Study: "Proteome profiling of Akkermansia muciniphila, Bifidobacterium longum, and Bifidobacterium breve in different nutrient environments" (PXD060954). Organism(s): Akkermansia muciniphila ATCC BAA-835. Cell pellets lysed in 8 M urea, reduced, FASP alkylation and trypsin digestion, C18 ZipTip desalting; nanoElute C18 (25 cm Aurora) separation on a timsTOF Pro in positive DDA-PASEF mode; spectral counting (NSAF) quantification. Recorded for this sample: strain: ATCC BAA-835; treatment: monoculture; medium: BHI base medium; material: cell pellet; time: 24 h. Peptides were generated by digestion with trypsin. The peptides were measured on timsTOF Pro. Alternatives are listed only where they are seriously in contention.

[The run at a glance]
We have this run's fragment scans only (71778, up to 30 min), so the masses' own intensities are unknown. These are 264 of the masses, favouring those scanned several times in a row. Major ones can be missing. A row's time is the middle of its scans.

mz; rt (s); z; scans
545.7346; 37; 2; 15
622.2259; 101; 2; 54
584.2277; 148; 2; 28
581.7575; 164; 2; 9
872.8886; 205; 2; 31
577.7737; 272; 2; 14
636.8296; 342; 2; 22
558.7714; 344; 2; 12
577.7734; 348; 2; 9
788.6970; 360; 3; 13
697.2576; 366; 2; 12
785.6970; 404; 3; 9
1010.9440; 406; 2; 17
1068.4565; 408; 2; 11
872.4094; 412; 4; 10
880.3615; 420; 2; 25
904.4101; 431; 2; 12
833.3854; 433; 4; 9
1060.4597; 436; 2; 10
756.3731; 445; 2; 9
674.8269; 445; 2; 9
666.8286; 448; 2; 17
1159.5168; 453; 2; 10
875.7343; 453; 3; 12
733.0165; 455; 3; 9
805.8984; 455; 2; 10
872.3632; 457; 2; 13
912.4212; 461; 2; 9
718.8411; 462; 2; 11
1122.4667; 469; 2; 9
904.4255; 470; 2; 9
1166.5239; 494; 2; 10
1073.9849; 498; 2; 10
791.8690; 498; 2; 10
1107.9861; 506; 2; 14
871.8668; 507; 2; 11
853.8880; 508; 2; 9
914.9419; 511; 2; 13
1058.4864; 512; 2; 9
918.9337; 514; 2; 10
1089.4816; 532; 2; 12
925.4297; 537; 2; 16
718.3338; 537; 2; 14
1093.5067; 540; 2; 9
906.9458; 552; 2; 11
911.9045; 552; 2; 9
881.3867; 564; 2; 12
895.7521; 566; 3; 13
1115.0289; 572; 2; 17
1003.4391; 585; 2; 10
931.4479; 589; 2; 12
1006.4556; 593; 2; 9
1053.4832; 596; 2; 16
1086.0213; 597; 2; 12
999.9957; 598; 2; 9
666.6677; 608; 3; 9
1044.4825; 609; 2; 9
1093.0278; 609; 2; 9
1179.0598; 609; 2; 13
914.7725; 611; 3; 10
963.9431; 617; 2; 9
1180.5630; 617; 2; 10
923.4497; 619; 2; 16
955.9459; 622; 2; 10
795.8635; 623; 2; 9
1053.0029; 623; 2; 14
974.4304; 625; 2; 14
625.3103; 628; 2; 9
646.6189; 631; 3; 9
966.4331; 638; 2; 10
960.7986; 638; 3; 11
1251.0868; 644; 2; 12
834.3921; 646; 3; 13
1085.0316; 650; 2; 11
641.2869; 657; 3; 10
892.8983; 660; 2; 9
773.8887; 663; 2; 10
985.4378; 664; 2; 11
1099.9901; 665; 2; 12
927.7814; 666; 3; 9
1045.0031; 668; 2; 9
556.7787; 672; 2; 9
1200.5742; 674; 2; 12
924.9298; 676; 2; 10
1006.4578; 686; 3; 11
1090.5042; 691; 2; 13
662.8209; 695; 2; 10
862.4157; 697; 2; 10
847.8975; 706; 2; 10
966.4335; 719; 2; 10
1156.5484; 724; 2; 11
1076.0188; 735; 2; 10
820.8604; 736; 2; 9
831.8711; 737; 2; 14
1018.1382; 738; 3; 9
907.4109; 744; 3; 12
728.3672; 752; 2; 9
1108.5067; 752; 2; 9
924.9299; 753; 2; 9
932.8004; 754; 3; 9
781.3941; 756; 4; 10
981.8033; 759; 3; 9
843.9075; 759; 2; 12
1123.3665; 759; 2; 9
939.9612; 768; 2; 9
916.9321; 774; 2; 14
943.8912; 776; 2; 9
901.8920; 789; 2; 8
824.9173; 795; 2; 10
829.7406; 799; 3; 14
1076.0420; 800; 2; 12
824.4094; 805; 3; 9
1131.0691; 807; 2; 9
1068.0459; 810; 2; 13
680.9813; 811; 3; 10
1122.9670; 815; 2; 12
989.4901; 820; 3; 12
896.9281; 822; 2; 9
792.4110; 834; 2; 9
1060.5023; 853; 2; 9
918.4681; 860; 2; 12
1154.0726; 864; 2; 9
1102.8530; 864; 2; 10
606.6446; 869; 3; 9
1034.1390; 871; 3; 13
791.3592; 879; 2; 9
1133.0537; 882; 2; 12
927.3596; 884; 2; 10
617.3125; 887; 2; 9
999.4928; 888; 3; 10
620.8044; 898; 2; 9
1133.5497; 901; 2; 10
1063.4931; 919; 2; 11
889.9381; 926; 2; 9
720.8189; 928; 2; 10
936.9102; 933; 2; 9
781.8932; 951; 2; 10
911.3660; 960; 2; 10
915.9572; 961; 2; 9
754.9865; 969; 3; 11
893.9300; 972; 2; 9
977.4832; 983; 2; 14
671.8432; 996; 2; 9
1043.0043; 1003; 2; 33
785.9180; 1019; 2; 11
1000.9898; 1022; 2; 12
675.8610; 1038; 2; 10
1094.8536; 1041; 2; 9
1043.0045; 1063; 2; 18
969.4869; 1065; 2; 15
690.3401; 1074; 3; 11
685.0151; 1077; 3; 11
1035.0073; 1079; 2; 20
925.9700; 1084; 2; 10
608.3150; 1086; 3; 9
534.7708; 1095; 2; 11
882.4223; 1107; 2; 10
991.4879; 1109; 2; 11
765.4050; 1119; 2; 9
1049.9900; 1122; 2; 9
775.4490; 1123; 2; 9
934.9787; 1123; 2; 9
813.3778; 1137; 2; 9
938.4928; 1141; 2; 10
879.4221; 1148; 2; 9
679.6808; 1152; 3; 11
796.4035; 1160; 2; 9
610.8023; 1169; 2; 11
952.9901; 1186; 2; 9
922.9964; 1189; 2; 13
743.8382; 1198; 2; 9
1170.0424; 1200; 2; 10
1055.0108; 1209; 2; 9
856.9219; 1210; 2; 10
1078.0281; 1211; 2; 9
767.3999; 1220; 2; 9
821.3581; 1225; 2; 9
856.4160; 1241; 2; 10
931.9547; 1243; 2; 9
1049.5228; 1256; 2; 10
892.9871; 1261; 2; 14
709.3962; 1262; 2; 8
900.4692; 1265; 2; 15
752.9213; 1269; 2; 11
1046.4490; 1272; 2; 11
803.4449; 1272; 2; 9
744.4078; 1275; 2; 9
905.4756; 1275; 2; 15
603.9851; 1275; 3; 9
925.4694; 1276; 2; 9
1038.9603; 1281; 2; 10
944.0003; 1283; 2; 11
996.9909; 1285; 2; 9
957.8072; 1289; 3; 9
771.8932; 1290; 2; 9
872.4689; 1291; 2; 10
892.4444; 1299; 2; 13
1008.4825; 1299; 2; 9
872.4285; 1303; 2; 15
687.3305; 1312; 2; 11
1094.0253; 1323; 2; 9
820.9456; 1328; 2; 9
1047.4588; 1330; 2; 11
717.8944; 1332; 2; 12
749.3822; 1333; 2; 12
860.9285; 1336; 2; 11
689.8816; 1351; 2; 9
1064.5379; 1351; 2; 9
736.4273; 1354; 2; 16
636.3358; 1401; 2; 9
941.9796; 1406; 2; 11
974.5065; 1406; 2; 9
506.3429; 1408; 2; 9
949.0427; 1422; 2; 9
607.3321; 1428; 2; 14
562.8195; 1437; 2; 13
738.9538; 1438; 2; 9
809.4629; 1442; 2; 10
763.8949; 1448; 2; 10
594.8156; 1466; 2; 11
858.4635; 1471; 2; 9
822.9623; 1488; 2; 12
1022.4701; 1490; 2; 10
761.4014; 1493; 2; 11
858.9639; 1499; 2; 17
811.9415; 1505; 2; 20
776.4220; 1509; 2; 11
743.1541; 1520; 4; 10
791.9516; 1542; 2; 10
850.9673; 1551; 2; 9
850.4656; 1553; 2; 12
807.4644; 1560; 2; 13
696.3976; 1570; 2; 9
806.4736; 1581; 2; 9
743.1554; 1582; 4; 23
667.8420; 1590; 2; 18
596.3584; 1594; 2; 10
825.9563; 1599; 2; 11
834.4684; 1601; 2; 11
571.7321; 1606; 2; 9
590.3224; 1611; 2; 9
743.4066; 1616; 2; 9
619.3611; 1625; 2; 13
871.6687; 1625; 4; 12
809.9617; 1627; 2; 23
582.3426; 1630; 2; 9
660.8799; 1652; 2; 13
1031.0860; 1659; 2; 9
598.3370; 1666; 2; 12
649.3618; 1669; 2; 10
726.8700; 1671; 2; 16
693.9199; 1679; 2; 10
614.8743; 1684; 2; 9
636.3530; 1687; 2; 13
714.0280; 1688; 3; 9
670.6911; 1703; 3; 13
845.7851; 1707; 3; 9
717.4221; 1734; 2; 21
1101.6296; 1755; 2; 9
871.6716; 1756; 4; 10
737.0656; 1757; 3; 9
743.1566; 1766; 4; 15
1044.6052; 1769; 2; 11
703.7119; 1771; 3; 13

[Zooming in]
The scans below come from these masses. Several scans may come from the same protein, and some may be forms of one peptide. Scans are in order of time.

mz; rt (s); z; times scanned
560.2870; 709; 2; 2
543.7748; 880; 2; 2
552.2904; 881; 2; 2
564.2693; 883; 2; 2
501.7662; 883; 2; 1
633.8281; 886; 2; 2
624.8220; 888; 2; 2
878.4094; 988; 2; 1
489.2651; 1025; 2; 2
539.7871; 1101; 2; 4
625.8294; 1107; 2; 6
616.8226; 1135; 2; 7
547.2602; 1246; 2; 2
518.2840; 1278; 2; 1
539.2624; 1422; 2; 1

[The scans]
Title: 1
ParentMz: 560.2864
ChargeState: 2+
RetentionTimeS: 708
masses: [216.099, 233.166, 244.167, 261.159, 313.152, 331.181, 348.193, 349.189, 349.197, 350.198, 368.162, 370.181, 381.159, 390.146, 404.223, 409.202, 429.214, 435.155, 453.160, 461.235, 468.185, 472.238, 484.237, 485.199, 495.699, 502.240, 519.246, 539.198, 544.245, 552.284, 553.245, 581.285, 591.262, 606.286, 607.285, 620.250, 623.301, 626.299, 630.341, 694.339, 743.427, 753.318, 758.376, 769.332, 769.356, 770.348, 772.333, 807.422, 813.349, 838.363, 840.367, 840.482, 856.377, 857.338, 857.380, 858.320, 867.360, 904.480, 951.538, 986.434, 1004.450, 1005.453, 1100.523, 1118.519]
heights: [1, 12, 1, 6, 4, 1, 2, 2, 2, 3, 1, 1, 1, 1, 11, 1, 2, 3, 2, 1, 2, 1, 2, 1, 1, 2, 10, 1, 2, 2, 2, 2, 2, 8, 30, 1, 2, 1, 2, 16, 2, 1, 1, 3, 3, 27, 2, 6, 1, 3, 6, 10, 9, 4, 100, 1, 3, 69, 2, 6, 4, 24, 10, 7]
Marked peaks: 623.301 is y5, 694.339 is y6 +A, 807.422 is y7 +I, 404.223 is y7^2, 904.480 is y8 +P, 216.099 is b2 +TN, 313.152 is b3 +P, 606.286 is y5-17, 743.427 is y7-64, 840.482 is y8-64, 409.202 is b4-17, 626.299 is b6-18, 429.214 is internal PIAM[Oxidation], 435.155 is internal AM[Oxidation]DT, 544.245 is internal PIAM[Oxidation]D
Assignment: TNPIAM[Oxidation]DTIK - 0.90
Protein: Phosphoenolpyruvate carboxykinase [GTP] (pckG, B2URF0)

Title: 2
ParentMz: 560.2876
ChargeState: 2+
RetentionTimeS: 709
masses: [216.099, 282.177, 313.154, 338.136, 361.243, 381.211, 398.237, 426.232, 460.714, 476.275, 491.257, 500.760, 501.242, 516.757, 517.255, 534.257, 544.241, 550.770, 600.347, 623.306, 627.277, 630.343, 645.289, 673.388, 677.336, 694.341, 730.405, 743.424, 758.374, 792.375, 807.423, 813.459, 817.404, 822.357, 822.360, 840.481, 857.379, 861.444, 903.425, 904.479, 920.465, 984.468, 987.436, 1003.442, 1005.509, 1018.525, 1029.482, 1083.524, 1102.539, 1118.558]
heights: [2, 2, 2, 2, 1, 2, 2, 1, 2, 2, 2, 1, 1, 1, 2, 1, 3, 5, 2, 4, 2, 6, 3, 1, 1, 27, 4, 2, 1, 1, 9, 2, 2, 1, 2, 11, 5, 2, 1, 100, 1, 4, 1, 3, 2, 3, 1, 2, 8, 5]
Same precursor as scan 1 and at about the same time. Recurring here: that scan's b2, b3, y5, y6, y7 and y8.
Marked peaks: 361.243 is y3 +TIK, 476.275 is y4 +D, 623.306 is y5 +M[Oxidation], 694.341 is y6 +A, 807.423 is y7 +I, 904.479 is y8 +P, 1018.525 is y9 +N, 216.099 is b2 +TN, 313.154 is b3 +P, 426.232 is b4 +I, 630.343 is y6-64, 743.424 is y7-64, 840.481 is y8-64, 500.760 is y9-18^2, 501.242 is y9-17^2, 627.277 is b6-17, 398.237 is a4, 544.241 is internal PIAM[Oxidation]D, 645.289 is internal PIAM[Oxidation]DT
Assignment: TNPIAM[Oxidation]DTIK - 0.99
Protein: Phosphoenolpyruvate carboxykinase [GTP] (pckG, B2URF0)

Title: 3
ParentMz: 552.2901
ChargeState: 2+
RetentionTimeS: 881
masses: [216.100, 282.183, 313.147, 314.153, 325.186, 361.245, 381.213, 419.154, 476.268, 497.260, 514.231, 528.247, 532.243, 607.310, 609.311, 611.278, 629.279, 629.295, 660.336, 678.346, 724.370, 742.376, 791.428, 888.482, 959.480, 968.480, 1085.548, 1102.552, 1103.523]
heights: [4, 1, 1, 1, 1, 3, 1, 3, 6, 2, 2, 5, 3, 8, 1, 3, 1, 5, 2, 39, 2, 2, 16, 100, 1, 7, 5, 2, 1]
Compared with scan 1, this peptide measures about 15.99 Da lighter. Shared peaks include that scan's b2 and b3. Moved by the same mass: scan 1's y5 to 607.310, y6 to 678.346, y7 to 791.428, y8 to 888.482.
Marked peaks: 361.245 is y3 +TIK, 476.268 is y4 +D, 607.310 is y5 +M, 678.346 is y6 +A, 791.428 is y7 +I, 888.482 is y8 +P, 216.100 is b2 +TN, 313.147 is b3 +P, 660.336 is y6-18, 611.278 is b6-17, 325.186 is internal NPI, 528.247 is internal PIAMD, 629.295 is internal PIAMDT
Assignment: TNPIAMDTIK - 0.99
Protein: Phosphoenolpyruvate carboxykinase [GTP] (pckG, B2URF0)

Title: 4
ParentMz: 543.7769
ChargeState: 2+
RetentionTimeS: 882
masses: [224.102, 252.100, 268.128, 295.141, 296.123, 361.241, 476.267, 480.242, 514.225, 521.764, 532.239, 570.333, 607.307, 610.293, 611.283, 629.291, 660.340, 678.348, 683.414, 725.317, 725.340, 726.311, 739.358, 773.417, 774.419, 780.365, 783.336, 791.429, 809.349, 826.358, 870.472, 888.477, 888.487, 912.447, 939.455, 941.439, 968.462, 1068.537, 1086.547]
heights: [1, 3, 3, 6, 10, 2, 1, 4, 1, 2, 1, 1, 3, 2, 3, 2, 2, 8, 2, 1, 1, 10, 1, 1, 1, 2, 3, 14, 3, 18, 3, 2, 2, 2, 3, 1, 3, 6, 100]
Against scan 3, this peptide measures about 17.03 Da lighter. Recurring here: scan 3's y3, y4, y5, y6, y7 and y8. Shifted by that mass: scan 3's b3 to 296.123.
Marked peaks: 361.241 is y3 +TIK, 476.267 is y4 +D, 607.307 is y5 +M, 678.348 is y6 +A, 791.429 is y7 +I, 888.487 is y8 +P, 296.123 is b3 +TN[Ammonia-loss]P, 480.242 is b5 +IA, 611.283 is b6 +M, 726.311 is b7 +D, 660.340 is y6-18, 773.417 is y7-18, 870.472 is y8-18, 968.462 is y9-17, 809.349 is b8-18, 268.128 is a3, 1086.547 is parent, 629.291 is internal PIAMDT, 774.419 is y7-18+i
Assignment: TN[Ammonia-loss]PIAMDTIK - 0.75
Protein: Phosphoenolpyruvate carboxykinase [GTP] (pckG, B2URF0), if the peptide is right

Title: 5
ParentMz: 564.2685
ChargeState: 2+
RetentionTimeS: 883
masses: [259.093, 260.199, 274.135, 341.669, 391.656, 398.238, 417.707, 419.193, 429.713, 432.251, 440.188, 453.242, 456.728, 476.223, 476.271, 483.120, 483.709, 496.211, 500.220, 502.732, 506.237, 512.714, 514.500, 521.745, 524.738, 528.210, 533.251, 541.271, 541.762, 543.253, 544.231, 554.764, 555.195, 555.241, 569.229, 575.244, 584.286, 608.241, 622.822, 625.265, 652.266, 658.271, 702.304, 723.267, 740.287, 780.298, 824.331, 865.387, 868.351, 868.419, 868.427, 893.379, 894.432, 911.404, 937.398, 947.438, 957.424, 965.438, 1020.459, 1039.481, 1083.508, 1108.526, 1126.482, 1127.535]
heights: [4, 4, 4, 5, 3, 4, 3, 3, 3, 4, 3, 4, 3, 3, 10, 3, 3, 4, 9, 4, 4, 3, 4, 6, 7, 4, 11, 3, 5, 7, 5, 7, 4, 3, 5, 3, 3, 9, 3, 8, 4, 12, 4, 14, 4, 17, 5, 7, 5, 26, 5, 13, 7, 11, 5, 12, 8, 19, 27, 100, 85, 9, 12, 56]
Marked peaks: nothing assigned
Assignment: none found

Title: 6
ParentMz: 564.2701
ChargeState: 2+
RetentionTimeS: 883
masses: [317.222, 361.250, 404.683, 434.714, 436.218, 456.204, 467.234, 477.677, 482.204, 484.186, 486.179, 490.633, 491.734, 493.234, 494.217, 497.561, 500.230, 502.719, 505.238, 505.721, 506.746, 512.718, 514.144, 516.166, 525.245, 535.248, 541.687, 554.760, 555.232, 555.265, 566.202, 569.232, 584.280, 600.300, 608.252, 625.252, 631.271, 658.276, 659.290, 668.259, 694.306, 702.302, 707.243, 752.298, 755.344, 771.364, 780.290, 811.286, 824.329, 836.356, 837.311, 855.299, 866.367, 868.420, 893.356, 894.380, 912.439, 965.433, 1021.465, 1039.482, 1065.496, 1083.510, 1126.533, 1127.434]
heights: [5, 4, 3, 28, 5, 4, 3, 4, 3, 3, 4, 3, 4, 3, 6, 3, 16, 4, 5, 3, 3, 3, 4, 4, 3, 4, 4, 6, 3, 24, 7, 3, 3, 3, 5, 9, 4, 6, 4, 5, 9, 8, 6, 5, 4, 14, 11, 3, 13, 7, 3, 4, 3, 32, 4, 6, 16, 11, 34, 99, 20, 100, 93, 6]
Marked peaks: 361.250 is y3 +TIK, 500.230 is y4 +D[Cation:Al], 631.271 is y5 +M, 702.302 is y6 +A, 912.439 is y8 +PI, 505.238 is y9-17^2, 555.265 is parent-18^2
Assignment: TNPIAMDTIK, carrying an aluminium ion in place of three protons (+23.958 Da) at an undetermined site - 0.40
Protein: Phosphoenolpyruvate carboxykinase [GTP] (pckG, B2URF0), if the peptide is right

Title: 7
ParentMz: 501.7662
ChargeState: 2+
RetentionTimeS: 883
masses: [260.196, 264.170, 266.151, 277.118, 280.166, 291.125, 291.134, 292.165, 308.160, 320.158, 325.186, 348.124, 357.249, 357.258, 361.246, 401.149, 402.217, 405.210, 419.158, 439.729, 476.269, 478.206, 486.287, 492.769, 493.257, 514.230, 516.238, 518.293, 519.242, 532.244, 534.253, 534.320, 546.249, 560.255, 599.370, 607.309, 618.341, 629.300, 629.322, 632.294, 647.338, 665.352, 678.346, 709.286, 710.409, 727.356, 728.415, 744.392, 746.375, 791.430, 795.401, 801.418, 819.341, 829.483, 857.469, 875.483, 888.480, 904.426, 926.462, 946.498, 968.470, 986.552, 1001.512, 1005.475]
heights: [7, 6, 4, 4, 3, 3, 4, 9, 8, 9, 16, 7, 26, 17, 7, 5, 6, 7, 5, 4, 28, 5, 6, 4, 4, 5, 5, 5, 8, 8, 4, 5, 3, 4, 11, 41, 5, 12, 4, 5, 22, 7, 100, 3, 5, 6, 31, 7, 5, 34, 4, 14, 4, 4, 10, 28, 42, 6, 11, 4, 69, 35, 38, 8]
Relative to scan 3, the neutral mass is about 101.05 Da lighter. Recurring here: scan 3's y3, y4, y5, y6, y7 and y8.
Marked peaks: 260.196 is y2 +IK, 361.246 is y3 +T, 476.269 is y4 +D, 607.309 is y5 +M, 678.346 is y6 +A, 791.430 is y7 +I, 888.480 is y8 +P, 325.186 is b3 +NPI, 308.160 is b3-17, 493.257 is parent-17^2, 419.158 is internal AMDT
Assignment: NPIAMDTIK - 0.99
Protein: Phosphoenolpyruvate carboxykinase [GTP] (pckG, B2URF0)

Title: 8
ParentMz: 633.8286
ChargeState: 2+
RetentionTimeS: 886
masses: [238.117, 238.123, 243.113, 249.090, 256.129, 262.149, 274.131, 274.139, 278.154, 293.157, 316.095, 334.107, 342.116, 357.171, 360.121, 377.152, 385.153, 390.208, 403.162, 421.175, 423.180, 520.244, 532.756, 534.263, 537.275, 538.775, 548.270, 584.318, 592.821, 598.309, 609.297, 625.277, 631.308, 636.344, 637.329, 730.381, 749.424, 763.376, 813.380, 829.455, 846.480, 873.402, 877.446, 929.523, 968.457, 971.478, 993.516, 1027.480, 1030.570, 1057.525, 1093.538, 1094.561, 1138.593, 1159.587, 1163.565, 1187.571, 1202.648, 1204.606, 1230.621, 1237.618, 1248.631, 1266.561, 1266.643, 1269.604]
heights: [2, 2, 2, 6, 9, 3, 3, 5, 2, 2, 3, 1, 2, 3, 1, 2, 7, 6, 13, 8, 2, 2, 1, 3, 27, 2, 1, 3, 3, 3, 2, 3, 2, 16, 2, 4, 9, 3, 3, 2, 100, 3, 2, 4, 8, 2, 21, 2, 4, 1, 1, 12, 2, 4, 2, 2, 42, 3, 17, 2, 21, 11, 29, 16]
Marked peaks: 262.149 is y2 +SR, 390.208 is y3 +Q, 537.275 is y4 +F, 636.344 is y5 +V, 749.424 is y6 +L, 846.480 is y7 +P, 993.516 is y8 +M[Oxidation], 1094.561 is y9 +T, 598.309 is y10^2 +T, 274.139 is b3 +ATT, 421.175 is b4 +M[Oxidation], 631.308 is b6 +PL, 730.381 is b7 +V, 877.446 is b8 +F, 520.244 is y4-17, 829.455 is y7-17, 929.523 is y8-64, 1030.570 is y9-64, 538.775 is y9-18^2, 256.129 is b3-18, 403.162 is b4-18, 1266.643 is parent, 249.090 is internal TM[Oxidation]
Assignment: ATTM[Oxidation]PLVFQSR - 0.99
Protein: Phosphoenolpyruvate carboxykinase [GTP] (pckG, B2URF0)

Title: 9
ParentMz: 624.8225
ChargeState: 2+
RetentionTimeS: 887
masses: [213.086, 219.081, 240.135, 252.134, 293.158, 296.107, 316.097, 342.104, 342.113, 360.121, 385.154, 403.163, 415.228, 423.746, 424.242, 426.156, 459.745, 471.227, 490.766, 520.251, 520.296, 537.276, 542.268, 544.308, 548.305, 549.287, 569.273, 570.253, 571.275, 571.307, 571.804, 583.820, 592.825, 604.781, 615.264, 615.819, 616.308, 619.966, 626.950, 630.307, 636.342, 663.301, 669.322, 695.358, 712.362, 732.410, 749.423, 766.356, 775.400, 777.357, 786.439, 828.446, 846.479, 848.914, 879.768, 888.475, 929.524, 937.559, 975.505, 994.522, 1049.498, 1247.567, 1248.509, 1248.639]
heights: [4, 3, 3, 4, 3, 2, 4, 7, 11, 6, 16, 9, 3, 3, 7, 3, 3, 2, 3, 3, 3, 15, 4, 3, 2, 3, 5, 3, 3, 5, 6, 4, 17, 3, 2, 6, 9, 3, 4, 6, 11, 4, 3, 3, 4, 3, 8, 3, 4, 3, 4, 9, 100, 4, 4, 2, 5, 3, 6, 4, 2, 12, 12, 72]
Marked peaks: 537.276 is y4, 636.342 is y5 +V, 749.423 is y6 +L, 846.479 is y7 +P, 423.746 is y7^2, 403.163 is b4, 712.362 is b7 +PLV, 520.251 is y4-17, 732.410 is y6-17, 415.228 is y7-17^2, 975.505 is y8-18, 385.154 is b4-18, 592.825 is parent-64^2, 615.819 is parent-18^2, 616.308 is parent-17^2, 1248.639 is parent
Assignment: AT[Dehydrated]TM[Oxidation]PLVFQSR - 0.20; else ATT[Dehydrated]M[Oxidation]PLVFQSR - 0.20
The peaks do not settle the modification site.
Protein: Phosphoenolpyruvate carboxykinase [GTP] (pckG, B2URF0), if the peptide is right

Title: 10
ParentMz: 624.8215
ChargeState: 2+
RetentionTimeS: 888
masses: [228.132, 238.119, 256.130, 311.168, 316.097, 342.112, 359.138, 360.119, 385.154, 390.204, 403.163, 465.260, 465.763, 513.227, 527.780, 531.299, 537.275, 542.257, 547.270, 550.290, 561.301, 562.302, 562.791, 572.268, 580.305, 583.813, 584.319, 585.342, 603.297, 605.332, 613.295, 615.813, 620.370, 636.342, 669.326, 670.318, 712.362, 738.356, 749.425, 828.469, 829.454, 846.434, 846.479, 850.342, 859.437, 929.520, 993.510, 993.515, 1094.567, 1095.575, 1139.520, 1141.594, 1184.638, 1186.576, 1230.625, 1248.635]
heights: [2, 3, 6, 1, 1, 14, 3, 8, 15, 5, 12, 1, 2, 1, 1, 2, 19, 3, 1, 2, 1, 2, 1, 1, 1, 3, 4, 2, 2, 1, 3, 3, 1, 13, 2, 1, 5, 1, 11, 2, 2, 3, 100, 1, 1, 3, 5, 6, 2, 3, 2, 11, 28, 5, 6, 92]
Against scan 8, the neutral mass is about 18.01 Da lighter. The peaks in common include that scan's y3, y4, y5, y6, y7, y8 and y9. Shifted by that mass: scan 8's b3 to 256.130, b4 to 403.163, b6 to 613.295, b7 to 712.362, b8 to 859.437.
Marked peaks: 390.204 is y3 +QSR, 537.275 is y4 +F, 636.342 is y5 +V, 749.425 is y6 +L, 846.479 is y7 +P, 993.515 is y8 +M[Oxidation], 1094.567 is y9 +T, 256.130 is b3 +AT[Dehydrated]T, 403.163 is b4 +M[Oxidation], 613.295 is b6 +PL, 712.362 is b7 +V, 859.437 is b8 +F, 828.469 is y7-18, 829.454 is y7-17, 929.520 is y8-64, 580.305 is y10-18^2, 238.119 is b3-18, 385.154 is b4-18, 228.132 is a3, 615.813 is parent-18^2, 1248.635 is parent
Assignment: AT[Dehydrated]TM[Oxidation]PLVFQSR - 0.75; else ATT[Dehydrated]M[Oxidation]PLVFQSR - 0.10
The peaks do not settle the modification site.
Protein: Phosphoenolpyruvate carboxykinase [GTP] (pckG, B2URF0)

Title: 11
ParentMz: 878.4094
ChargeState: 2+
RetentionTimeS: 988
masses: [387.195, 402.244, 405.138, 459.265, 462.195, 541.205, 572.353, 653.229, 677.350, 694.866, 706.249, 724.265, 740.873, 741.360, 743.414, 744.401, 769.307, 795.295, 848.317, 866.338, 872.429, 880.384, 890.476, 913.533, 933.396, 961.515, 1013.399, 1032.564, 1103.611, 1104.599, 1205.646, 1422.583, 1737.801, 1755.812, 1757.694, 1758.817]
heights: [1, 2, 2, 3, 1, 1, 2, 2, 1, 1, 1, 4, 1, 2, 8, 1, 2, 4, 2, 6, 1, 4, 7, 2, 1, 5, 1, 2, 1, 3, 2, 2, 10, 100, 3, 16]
Marked peaks: 402.244 is y3 +QVR, 459.265 is y4 +G, 572.353 is y5 +I, 743.414 is y7 +GN, 890.476 is y8 +F, 961.515 is y9 +A, 1032.564 is y10 +A, 1103.611 is y11 +A, 740.873 is y14^2 +EM[Oxidation]T, 405.138 is b4, 653.229 is b6 +M[Oxidation]T, 724.265 is b7 +A, 795.295 is b8 +A, 866.338 is b9 +A, 1013.399 is b10 +F, 706.249 is b7-18, 848.317 is b9-18, 1755.812 is parent
Assignment: MGSEM[Oxidation]TAAAFGNIGQVR - 0.95
Protein: Phosphoenolpyruvate carboxykinase [GTP] (pckG, B2URF0)

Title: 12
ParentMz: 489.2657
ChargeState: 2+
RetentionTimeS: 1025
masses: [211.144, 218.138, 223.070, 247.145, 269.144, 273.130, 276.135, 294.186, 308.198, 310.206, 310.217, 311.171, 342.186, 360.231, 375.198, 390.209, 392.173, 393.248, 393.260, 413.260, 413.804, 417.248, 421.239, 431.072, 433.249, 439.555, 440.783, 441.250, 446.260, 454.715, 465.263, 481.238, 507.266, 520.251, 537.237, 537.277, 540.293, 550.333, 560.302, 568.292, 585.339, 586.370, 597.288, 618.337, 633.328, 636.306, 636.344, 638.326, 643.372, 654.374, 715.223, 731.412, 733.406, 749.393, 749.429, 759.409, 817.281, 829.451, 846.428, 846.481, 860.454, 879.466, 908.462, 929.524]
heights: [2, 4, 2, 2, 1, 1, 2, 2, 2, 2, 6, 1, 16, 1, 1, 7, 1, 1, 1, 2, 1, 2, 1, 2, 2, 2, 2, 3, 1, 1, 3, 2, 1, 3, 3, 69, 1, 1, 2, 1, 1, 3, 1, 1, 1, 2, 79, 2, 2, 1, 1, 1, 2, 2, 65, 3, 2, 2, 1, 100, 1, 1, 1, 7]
Against scan 8, this peptide measures about 289.13 Da lighter. Recurring here: scan 8's y3, y4, y5, y6 and y7. Shifted by that mass: that scan's b6 to 342.186 (b3 here), b7 to 441.250 (b4 here).
Marked peaks: 390.209 is y3 +QSR, 537.277 is y4 +F, 269.144 is y4^2, 636.344 is y5 +V, 749.429 is y6 +L, 846.481 is y7 +P, 342.186 is b3 +MPL, 441.250 is b4 +V, 520.251 is y4-17, 618.337 is y5-18, 731.412 is y6-18, 829.451 is y7-17, 413.260 is a4, 211.144 is internal PL, 247.145 is internal VF, 276.135 is internal FQ, 585.339 is internal PLVFQ
Assignment: MPLVFQSR - 0.99
Protein: Phosphoenolpyruvate carboxykinase [GTP] (pckG, B2URF0)

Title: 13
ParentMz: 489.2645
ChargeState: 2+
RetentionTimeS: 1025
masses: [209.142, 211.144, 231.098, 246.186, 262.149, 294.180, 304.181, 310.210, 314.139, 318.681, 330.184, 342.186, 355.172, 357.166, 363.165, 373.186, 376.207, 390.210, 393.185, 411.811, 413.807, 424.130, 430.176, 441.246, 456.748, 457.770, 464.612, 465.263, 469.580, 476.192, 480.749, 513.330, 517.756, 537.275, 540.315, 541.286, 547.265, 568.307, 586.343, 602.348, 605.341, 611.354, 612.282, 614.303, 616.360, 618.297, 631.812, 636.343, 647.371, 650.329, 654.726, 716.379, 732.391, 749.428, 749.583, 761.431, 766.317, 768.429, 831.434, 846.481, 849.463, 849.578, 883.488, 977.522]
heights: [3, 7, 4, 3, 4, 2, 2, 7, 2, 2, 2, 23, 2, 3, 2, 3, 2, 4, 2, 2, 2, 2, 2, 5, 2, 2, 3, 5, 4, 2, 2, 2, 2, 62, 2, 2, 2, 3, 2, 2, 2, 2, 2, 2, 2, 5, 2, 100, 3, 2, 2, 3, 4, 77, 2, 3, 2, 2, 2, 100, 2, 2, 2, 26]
Same precursor as scan 12 and at about the same time. Recurring here: that scan's b3, b4, y3, y4, y5, y6 and y7.
Marked peaks: 262.149 is y2 +SR, 390.210 is y3 +Q, 537.275 is y4 +F, 636.343 is y5 +V, 318.681 is y5^2, 749.428 is y6 +L, 846.481 is y7 +P, 342.186 is b3 +MPL, 441.246 is b4 +V, 716.379 is b6 +FQ, 373.186 is y3-17, 732.391 is y6-17, 480.749 is parent-17^2, 977.522 is parent, 211.144 is internal PL, 310.210 is internal PLV, 363.165 is internal FQS
Assignment: MPLVFQSR - 0.99
Protein: Phosphoenolpyruvate carboxykinase [GTP] (pckG, B2URF0)

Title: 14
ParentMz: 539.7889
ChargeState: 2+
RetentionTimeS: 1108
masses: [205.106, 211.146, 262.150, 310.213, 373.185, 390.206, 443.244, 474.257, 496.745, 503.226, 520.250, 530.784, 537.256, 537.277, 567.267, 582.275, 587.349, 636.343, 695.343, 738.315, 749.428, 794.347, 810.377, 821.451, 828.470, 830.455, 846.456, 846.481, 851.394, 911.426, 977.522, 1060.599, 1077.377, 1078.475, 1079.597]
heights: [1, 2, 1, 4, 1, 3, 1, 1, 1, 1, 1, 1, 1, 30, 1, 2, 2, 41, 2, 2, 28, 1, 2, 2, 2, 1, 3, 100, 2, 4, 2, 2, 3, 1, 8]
Against scan 12, the neutral mass is about 101.05 Da heavier. Shared peaks include that scan's y3, y4, y5, y6 and y7.
Marked peaks: 262.150 is y2 +SR, 390.206 is y3 +Q, 537.277 is y4 +F, 636.343 is y5 +V, 749.428 is y6 +L, 846.481 is y7 +P, 977.522 is y8 +M, 373.185 is y3-17, 520.250 is y4-17, 828.470 is y7-18, 530.784 is parent-18^2, 211.146 is internal PL, 310.213 is internal PLV
Assignment: TMPLVFQSR - 0.99
Protein: Phosphoenolpyruvate carboxykinase [GTP] (pckG, B2URF0)

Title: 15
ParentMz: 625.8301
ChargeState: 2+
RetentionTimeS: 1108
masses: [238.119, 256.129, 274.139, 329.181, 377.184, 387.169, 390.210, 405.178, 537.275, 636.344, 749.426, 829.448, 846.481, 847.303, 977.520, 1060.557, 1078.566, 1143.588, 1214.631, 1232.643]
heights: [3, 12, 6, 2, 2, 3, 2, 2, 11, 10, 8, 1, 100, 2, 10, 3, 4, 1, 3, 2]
Relative to scan 8, the neutral mass is about 16.00 Da lighter. Recurring here: that scan's b3, y3, y4, y5, y6 and y7. Shifted by that mass: scan 8's b4 to 405.178, y8 to 977.520, y9 to 1078.566.
Marked peaks: 390.210 is y3 +QSR, 537.275 is y4 +F, 636.344 is y5 +V, 749.426 is y6 +L, 846.481 is y7 +P, 977.520 is y8 +M, 1078.566 is y9 +T, 274.139 is b3 +ATT, 405.178 is b4 +M, 829.448 is y7-17, 1060.557 is y9-18, 256.129 is b3-18, 387.169 is b4-18, 377.184 is a4
Assignment: ATTMPLVFQSR - 0.99
Protein: Phosphoenolpyruvate carboxykinase [GTP] (pckG, B2URF0)

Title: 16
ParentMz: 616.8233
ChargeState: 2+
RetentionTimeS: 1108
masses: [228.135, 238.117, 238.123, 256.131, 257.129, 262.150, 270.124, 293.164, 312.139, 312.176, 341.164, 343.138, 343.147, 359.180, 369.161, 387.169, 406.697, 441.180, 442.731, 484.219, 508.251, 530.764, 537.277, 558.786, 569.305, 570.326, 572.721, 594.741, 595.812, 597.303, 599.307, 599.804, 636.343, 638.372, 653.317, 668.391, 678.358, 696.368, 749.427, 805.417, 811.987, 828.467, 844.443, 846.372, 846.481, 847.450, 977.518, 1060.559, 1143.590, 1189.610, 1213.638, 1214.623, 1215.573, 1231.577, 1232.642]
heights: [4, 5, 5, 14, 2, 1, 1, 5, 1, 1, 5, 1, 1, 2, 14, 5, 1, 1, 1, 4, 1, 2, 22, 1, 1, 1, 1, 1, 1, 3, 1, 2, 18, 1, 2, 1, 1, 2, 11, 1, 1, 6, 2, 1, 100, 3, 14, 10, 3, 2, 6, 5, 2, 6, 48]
Relative to scan 15, the neutral mass is about 18.01 Da lighter. Recurring here: that scan's y4, y5, y6, y7 and y8. Moved by the same mass: scan 15's b3 to 256.131, b4 to 387.169, y9 to 1060.559.
Marked peaks: 262.150 is y2 +SR, 537.277 is y4 +FQ, 636.343 is y5 +V, 749.427 is y6 +L, 846.481 is y7 +P, 977.518 is y8 +M, 1060.559 is y9 +T[Dehydrated], 256.131 is b3 +ATT[Dehydrated], 387.169 is b4 +M, 484.219 is b5 +P, 597.303 is b6 +L, 696.368 is b7 +V, 828.467 is y7-18, 1143.590 is y10-18, 238.117 is b3-18, 369.161 is b4-18, 678.358 is b7-18, 228.135 is a3, 569.305 is a6, 1232.642 is parent, 312.139 is internal T[Dehydrated]MP
Assignment: ATT[Dehydrated]MPLVFQSR - 0.80; else AT[Dehydrated]TMPLVFQSR - 0.05
The peaks do not settle the modification site.
Protein: Phosphoenolpyruvate carboxykinase [GTP] (pckG, B2URF0)

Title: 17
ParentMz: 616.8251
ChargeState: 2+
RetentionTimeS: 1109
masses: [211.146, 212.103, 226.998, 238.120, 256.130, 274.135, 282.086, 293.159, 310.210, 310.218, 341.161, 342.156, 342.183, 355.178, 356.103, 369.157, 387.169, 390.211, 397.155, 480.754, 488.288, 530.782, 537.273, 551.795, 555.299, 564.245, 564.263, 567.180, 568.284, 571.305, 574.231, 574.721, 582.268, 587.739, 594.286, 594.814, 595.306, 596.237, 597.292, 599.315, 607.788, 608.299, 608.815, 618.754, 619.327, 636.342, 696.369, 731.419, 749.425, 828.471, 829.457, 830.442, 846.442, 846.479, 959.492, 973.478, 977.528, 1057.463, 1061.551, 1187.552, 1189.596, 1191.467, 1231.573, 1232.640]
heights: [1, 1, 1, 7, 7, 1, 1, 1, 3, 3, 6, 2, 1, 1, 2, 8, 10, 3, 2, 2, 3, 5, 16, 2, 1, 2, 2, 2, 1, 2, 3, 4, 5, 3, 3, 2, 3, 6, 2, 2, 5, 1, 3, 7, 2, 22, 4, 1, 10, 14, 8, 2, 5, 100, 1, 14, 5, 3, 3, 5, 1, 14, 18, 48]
Compared with scan 15, the neutral mass is about 18.01 Da lighter. Recurring here: scan 15's y3, y4, y5, y6, y7 and y8. Moved by the same mass: that scan's b3 to 256.130, b4 to 387.169.
Marked peaks: 390.211 is y3 +QSR, 537.273 is y4 +F, 636.342 is y5 +V, 749.425 is y6 +L, 846.479 is y7 +P, 977.528 is y8 +M, 530.782 is y9^2 +T[Dehydrated], 256.130 is b3 +ATT[Dehydrated], 387.169 is b4 +M, 696.369 is b7 +PLV, 619.327 is y5-17, 731.419 is y6-18, 828.471 is y7-18, 829.457 is y7-17, 480.754 is y8-17^2, 238.120 is b3-18, 369.157 is b4-18, 1232.640 is parent, 310.210 is internal PLV, 342.183 is internal MPL, 488.288 is internal LVFQ
Assignment: ATT[Dehydrated]MPLVFQSR - 0.70; else AT[Dehydrated]TMPLVFQSR - 0.20
The peaks do not settle the modification site.
Protein: Phosphoenolpyruvate carboxykinase [GTP] (pckG, B2URF0)

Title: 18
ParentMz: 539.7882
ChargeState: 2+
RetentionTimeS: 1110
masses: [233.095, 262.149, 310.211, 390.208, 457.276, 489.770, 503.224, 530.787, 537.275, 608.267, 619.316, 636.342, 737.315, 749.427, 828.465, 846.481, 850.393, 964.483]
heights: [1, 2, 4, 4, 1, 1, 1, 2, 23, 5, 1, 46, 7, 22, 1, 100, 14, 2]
The same precursor as scan 14 and at about the same time. The peaks in common include that scan's y2, y3, y4, y5, y6 and y7.
Marked peaks: 262.149 is y2 +SR, 390.208 is y3 +Q, 537.275 is y4 +F, 636.342 is y5 +V, 749.427 is y6 +L, 846.481 is y7 +P, 233.095 is b2 +TM, 619.316 is y5-17, 828.465 is y7-18, 530.787 is parent-18^2, 310.211 is internal PLV, 457.276 is internal PLVF
Assignment: TMPLVFQSR - 0.99
Protein: Phosphoenolpyruvate carboxykinase [GTP] (pckG, B2URF0)

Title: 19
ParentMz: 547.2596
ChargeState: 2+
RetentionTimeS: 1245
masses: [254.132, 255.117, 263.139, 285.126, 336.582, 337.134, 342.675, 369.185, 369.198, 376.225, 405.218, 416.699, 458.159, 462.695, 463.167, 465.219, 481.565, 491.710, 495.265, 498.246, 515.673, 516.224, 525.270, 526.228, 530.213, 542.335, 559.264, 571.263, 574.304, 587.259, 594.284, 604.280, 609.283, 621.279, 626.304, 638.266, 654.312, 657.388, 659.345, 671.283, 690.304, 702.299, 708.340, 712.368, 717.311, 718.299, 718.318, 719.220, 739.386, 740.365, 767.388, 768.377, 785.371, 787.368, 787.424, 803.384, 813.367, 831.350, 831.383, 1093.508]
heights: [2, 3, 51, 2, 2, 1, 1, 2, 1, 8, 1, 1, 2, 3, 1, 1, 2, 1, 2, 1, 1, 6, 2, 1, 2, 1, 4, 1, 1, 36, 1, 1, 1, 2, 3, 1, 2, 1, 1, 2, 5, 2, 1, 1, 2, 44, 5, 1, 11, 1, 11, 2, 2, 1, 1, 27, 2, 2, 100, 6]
Marked peaks: 263.139 is y2 +PF, 376.225 is y3 +L, 369.185 is b3 +RDP, 516.224 is b4 +M[Oxidation], 587.259 is b5 +A, 718.299 is b6 +M, 831.383 is b7 +L, 285.126 is b5-18^2, 767.388 is b7-64, 813.367 is b7-18, 559.264 is a5, 690.304 is a6, 803.384 is a7, 1093.508 is parent
Assignment: RDPM[Oxidation]AMLPF - 0.95
Protein: Phosphoenolpyruvate carboxykinase [GTP] (pckG, B2URF0)

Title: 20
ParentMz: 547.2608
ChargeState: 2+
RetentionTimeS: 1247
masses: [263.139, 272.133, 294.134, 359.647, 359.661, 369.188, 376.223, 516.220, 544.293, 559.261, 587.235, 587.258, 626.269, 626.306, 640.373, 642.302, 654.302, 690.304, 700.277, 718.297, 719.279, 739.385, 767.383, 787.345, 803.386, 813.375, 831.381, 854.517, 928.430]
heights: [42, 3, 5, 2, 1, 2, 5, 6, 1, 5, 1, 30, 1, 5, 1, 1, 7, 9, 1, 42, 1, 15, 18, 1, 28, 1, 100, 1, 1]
The same precursor as scan 19 and at about the same time. Shared peaks include that scan's b3, b4, b5, b6, b7, y2 and y3.
Marked peaks: 263.139 is y2 +PF, 376.223 is y3 +L, 272.133 is b2 +RD, 369.188 is b3 +P, 516.220 is b4 +M[Oxidation], 587.258 is b5 +A, 294.134 is b5^2, 718.297 is b6 +M, 359.661 is b6^2, 831.381 is b7 +L, 928.430 is b8 +P, 654.302 is b6-64, 700.277 is b6-18, 767.383 is b7-64, 813.375 is b7-18, 559.261 is a5, 690.304 is a6, 803.386 is a7
Assignment: RDPM[Oxidation]AMLPF - 0.98
Protein: Phosphoenolpyruvate carboxykinase [GTP] (pckG, B2URF0)

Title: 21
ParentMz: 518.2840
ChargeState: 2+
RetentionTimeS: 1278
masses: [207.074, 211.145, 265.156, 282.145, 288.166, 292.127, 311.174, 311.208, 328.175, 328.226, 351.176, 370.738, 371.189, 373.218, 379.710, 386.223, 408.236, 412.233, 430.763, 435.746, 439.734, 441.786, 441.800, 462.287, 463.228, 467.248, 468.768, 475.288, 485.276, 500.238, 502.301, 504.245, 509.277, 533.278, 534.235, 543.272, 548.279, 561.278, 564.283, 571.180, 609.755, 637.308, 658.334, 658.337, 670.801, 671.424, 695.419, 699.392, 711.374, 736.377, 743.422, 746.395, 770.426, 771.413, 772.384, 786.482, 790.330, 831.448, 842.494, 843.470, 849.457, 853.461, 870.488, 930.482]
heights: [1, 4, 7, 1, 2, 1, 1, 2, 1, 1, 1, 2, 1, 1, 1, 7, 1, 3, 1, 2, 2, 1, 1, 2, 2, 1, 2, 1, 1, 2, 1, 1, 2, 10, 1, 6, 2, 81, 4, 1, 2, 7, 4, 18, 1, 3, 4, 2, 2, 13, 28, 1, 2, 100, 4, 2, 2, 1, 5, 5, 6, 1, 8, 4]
Marked peaks: 265.156 is y2 +VF, 475.288 is y4 +PL, 561.278 is b5, 658.334 is b6 +P, 771.413 is b7 +L, 870.488 is b8 +V, 435.746 is b8^2, 412.233 is b4-18, 543.272 is b5-18, 853.461 is b8-17, 743.422 is a7, 842.494 is a8, 509.277 is parent-18^2, 211.145 is internal PL
Assignment: RATTMPLVF - 0.90
Protein: Phosphoenolpyruvate carboxykinase [GTP] (pckG, B2URF0)

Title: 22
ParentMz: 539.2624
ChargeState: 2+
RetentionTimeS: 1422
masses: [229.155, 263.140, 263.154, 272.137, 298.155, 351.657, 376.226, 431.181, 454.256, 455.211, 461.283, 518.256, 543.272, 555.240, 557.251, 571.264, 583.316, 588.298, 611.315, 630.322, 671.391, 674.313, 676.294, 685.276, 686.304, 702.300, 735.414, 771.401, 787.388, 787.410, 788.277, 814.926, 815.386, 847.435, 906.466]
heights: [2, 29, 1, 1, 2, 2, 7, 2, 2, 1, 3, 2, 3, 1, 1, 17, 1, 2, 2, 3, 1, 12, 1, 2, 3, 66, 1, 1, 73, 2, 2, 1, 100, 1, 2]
Compared with scan 19, this peptide measures about 15.99 Da lighter. The peaks in common include scan 19's y2 and y3. Moved by the same mass: that scan's b5 to 571.264, b6 to 702.300, b7 to 815.386.
Marked peaks: 263.140 is y2 +PF, 376.226 is y3 +L, 272.137 is b2 +RD, 571.264 is b5 +PMA, 702.300 is b6 +M, 351.657 is b6^2, 815.386 is b7 +L, 685.276 is b6-17, 543.272 is a5, 674.313 is a6, 431.181 is internal PMAM
Assignment: RDPMAMLPF - 0.95
Protein: Phosphoenolpyruvate carboxykinase [GTP] (pckG, B2URF0)

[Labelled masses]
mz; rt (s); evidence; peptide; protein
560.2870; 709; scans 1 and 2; TNPIAM[Oxidation]DTIK; pckG
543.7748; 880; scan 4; TN[Ammonia-loss]PIAMDTIK (uncertain); pckG, if the peptide is right
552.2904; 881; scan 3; TNPIAMDTIK; pckG
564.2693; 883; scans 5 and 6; TNPIAMDTIK and an aluminium ion in place of three protons (+23.958 Da), position not fixed by the fragments (only a guess); pckG, if the peptide is right
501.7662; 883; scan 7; NPIAMDTIK; pckG
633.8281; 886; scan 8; ATTM[Oxidation]PLVFQSR; pckG
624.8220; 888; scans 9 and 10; AT[Dehydrated]TM[Oxidation]PLVFQSR (site uncertain); pckG
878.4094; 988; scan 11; MGSEM[Oxidation]TAAAFGNIGQVR; pckG
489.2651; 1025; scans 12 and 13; MPLVFQSR; pckG
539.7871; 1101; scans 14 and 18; TMPLVFQSR; pckG
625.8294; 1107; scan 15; ATTMPLVFQSR; pckG
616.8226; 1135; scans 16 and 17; ATT[Dehydrated]MPLVFQSR (site uncertain); pckG
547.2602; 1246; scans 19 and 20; RDPM[Oxidation]AMLPF; pckG
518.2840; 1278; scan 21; RATTMPLVF; pckG
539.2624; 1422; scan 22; RDPMAMLPF; pckG

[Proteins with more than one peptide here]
- Scans 1, 2, 3, 7, 8, 10, 11, 12, 13, 14, 15, 16, 17, 18, 19, 20, 21 and 22: 8 peptides of Phosphoenolpyruvate carboxykinase [GTP] (pckG, B2URF0). These scans cover residues 333-342, 425-436 and 448-473 of its 608 residues. Scans 4, 6 and 9 may belong here too.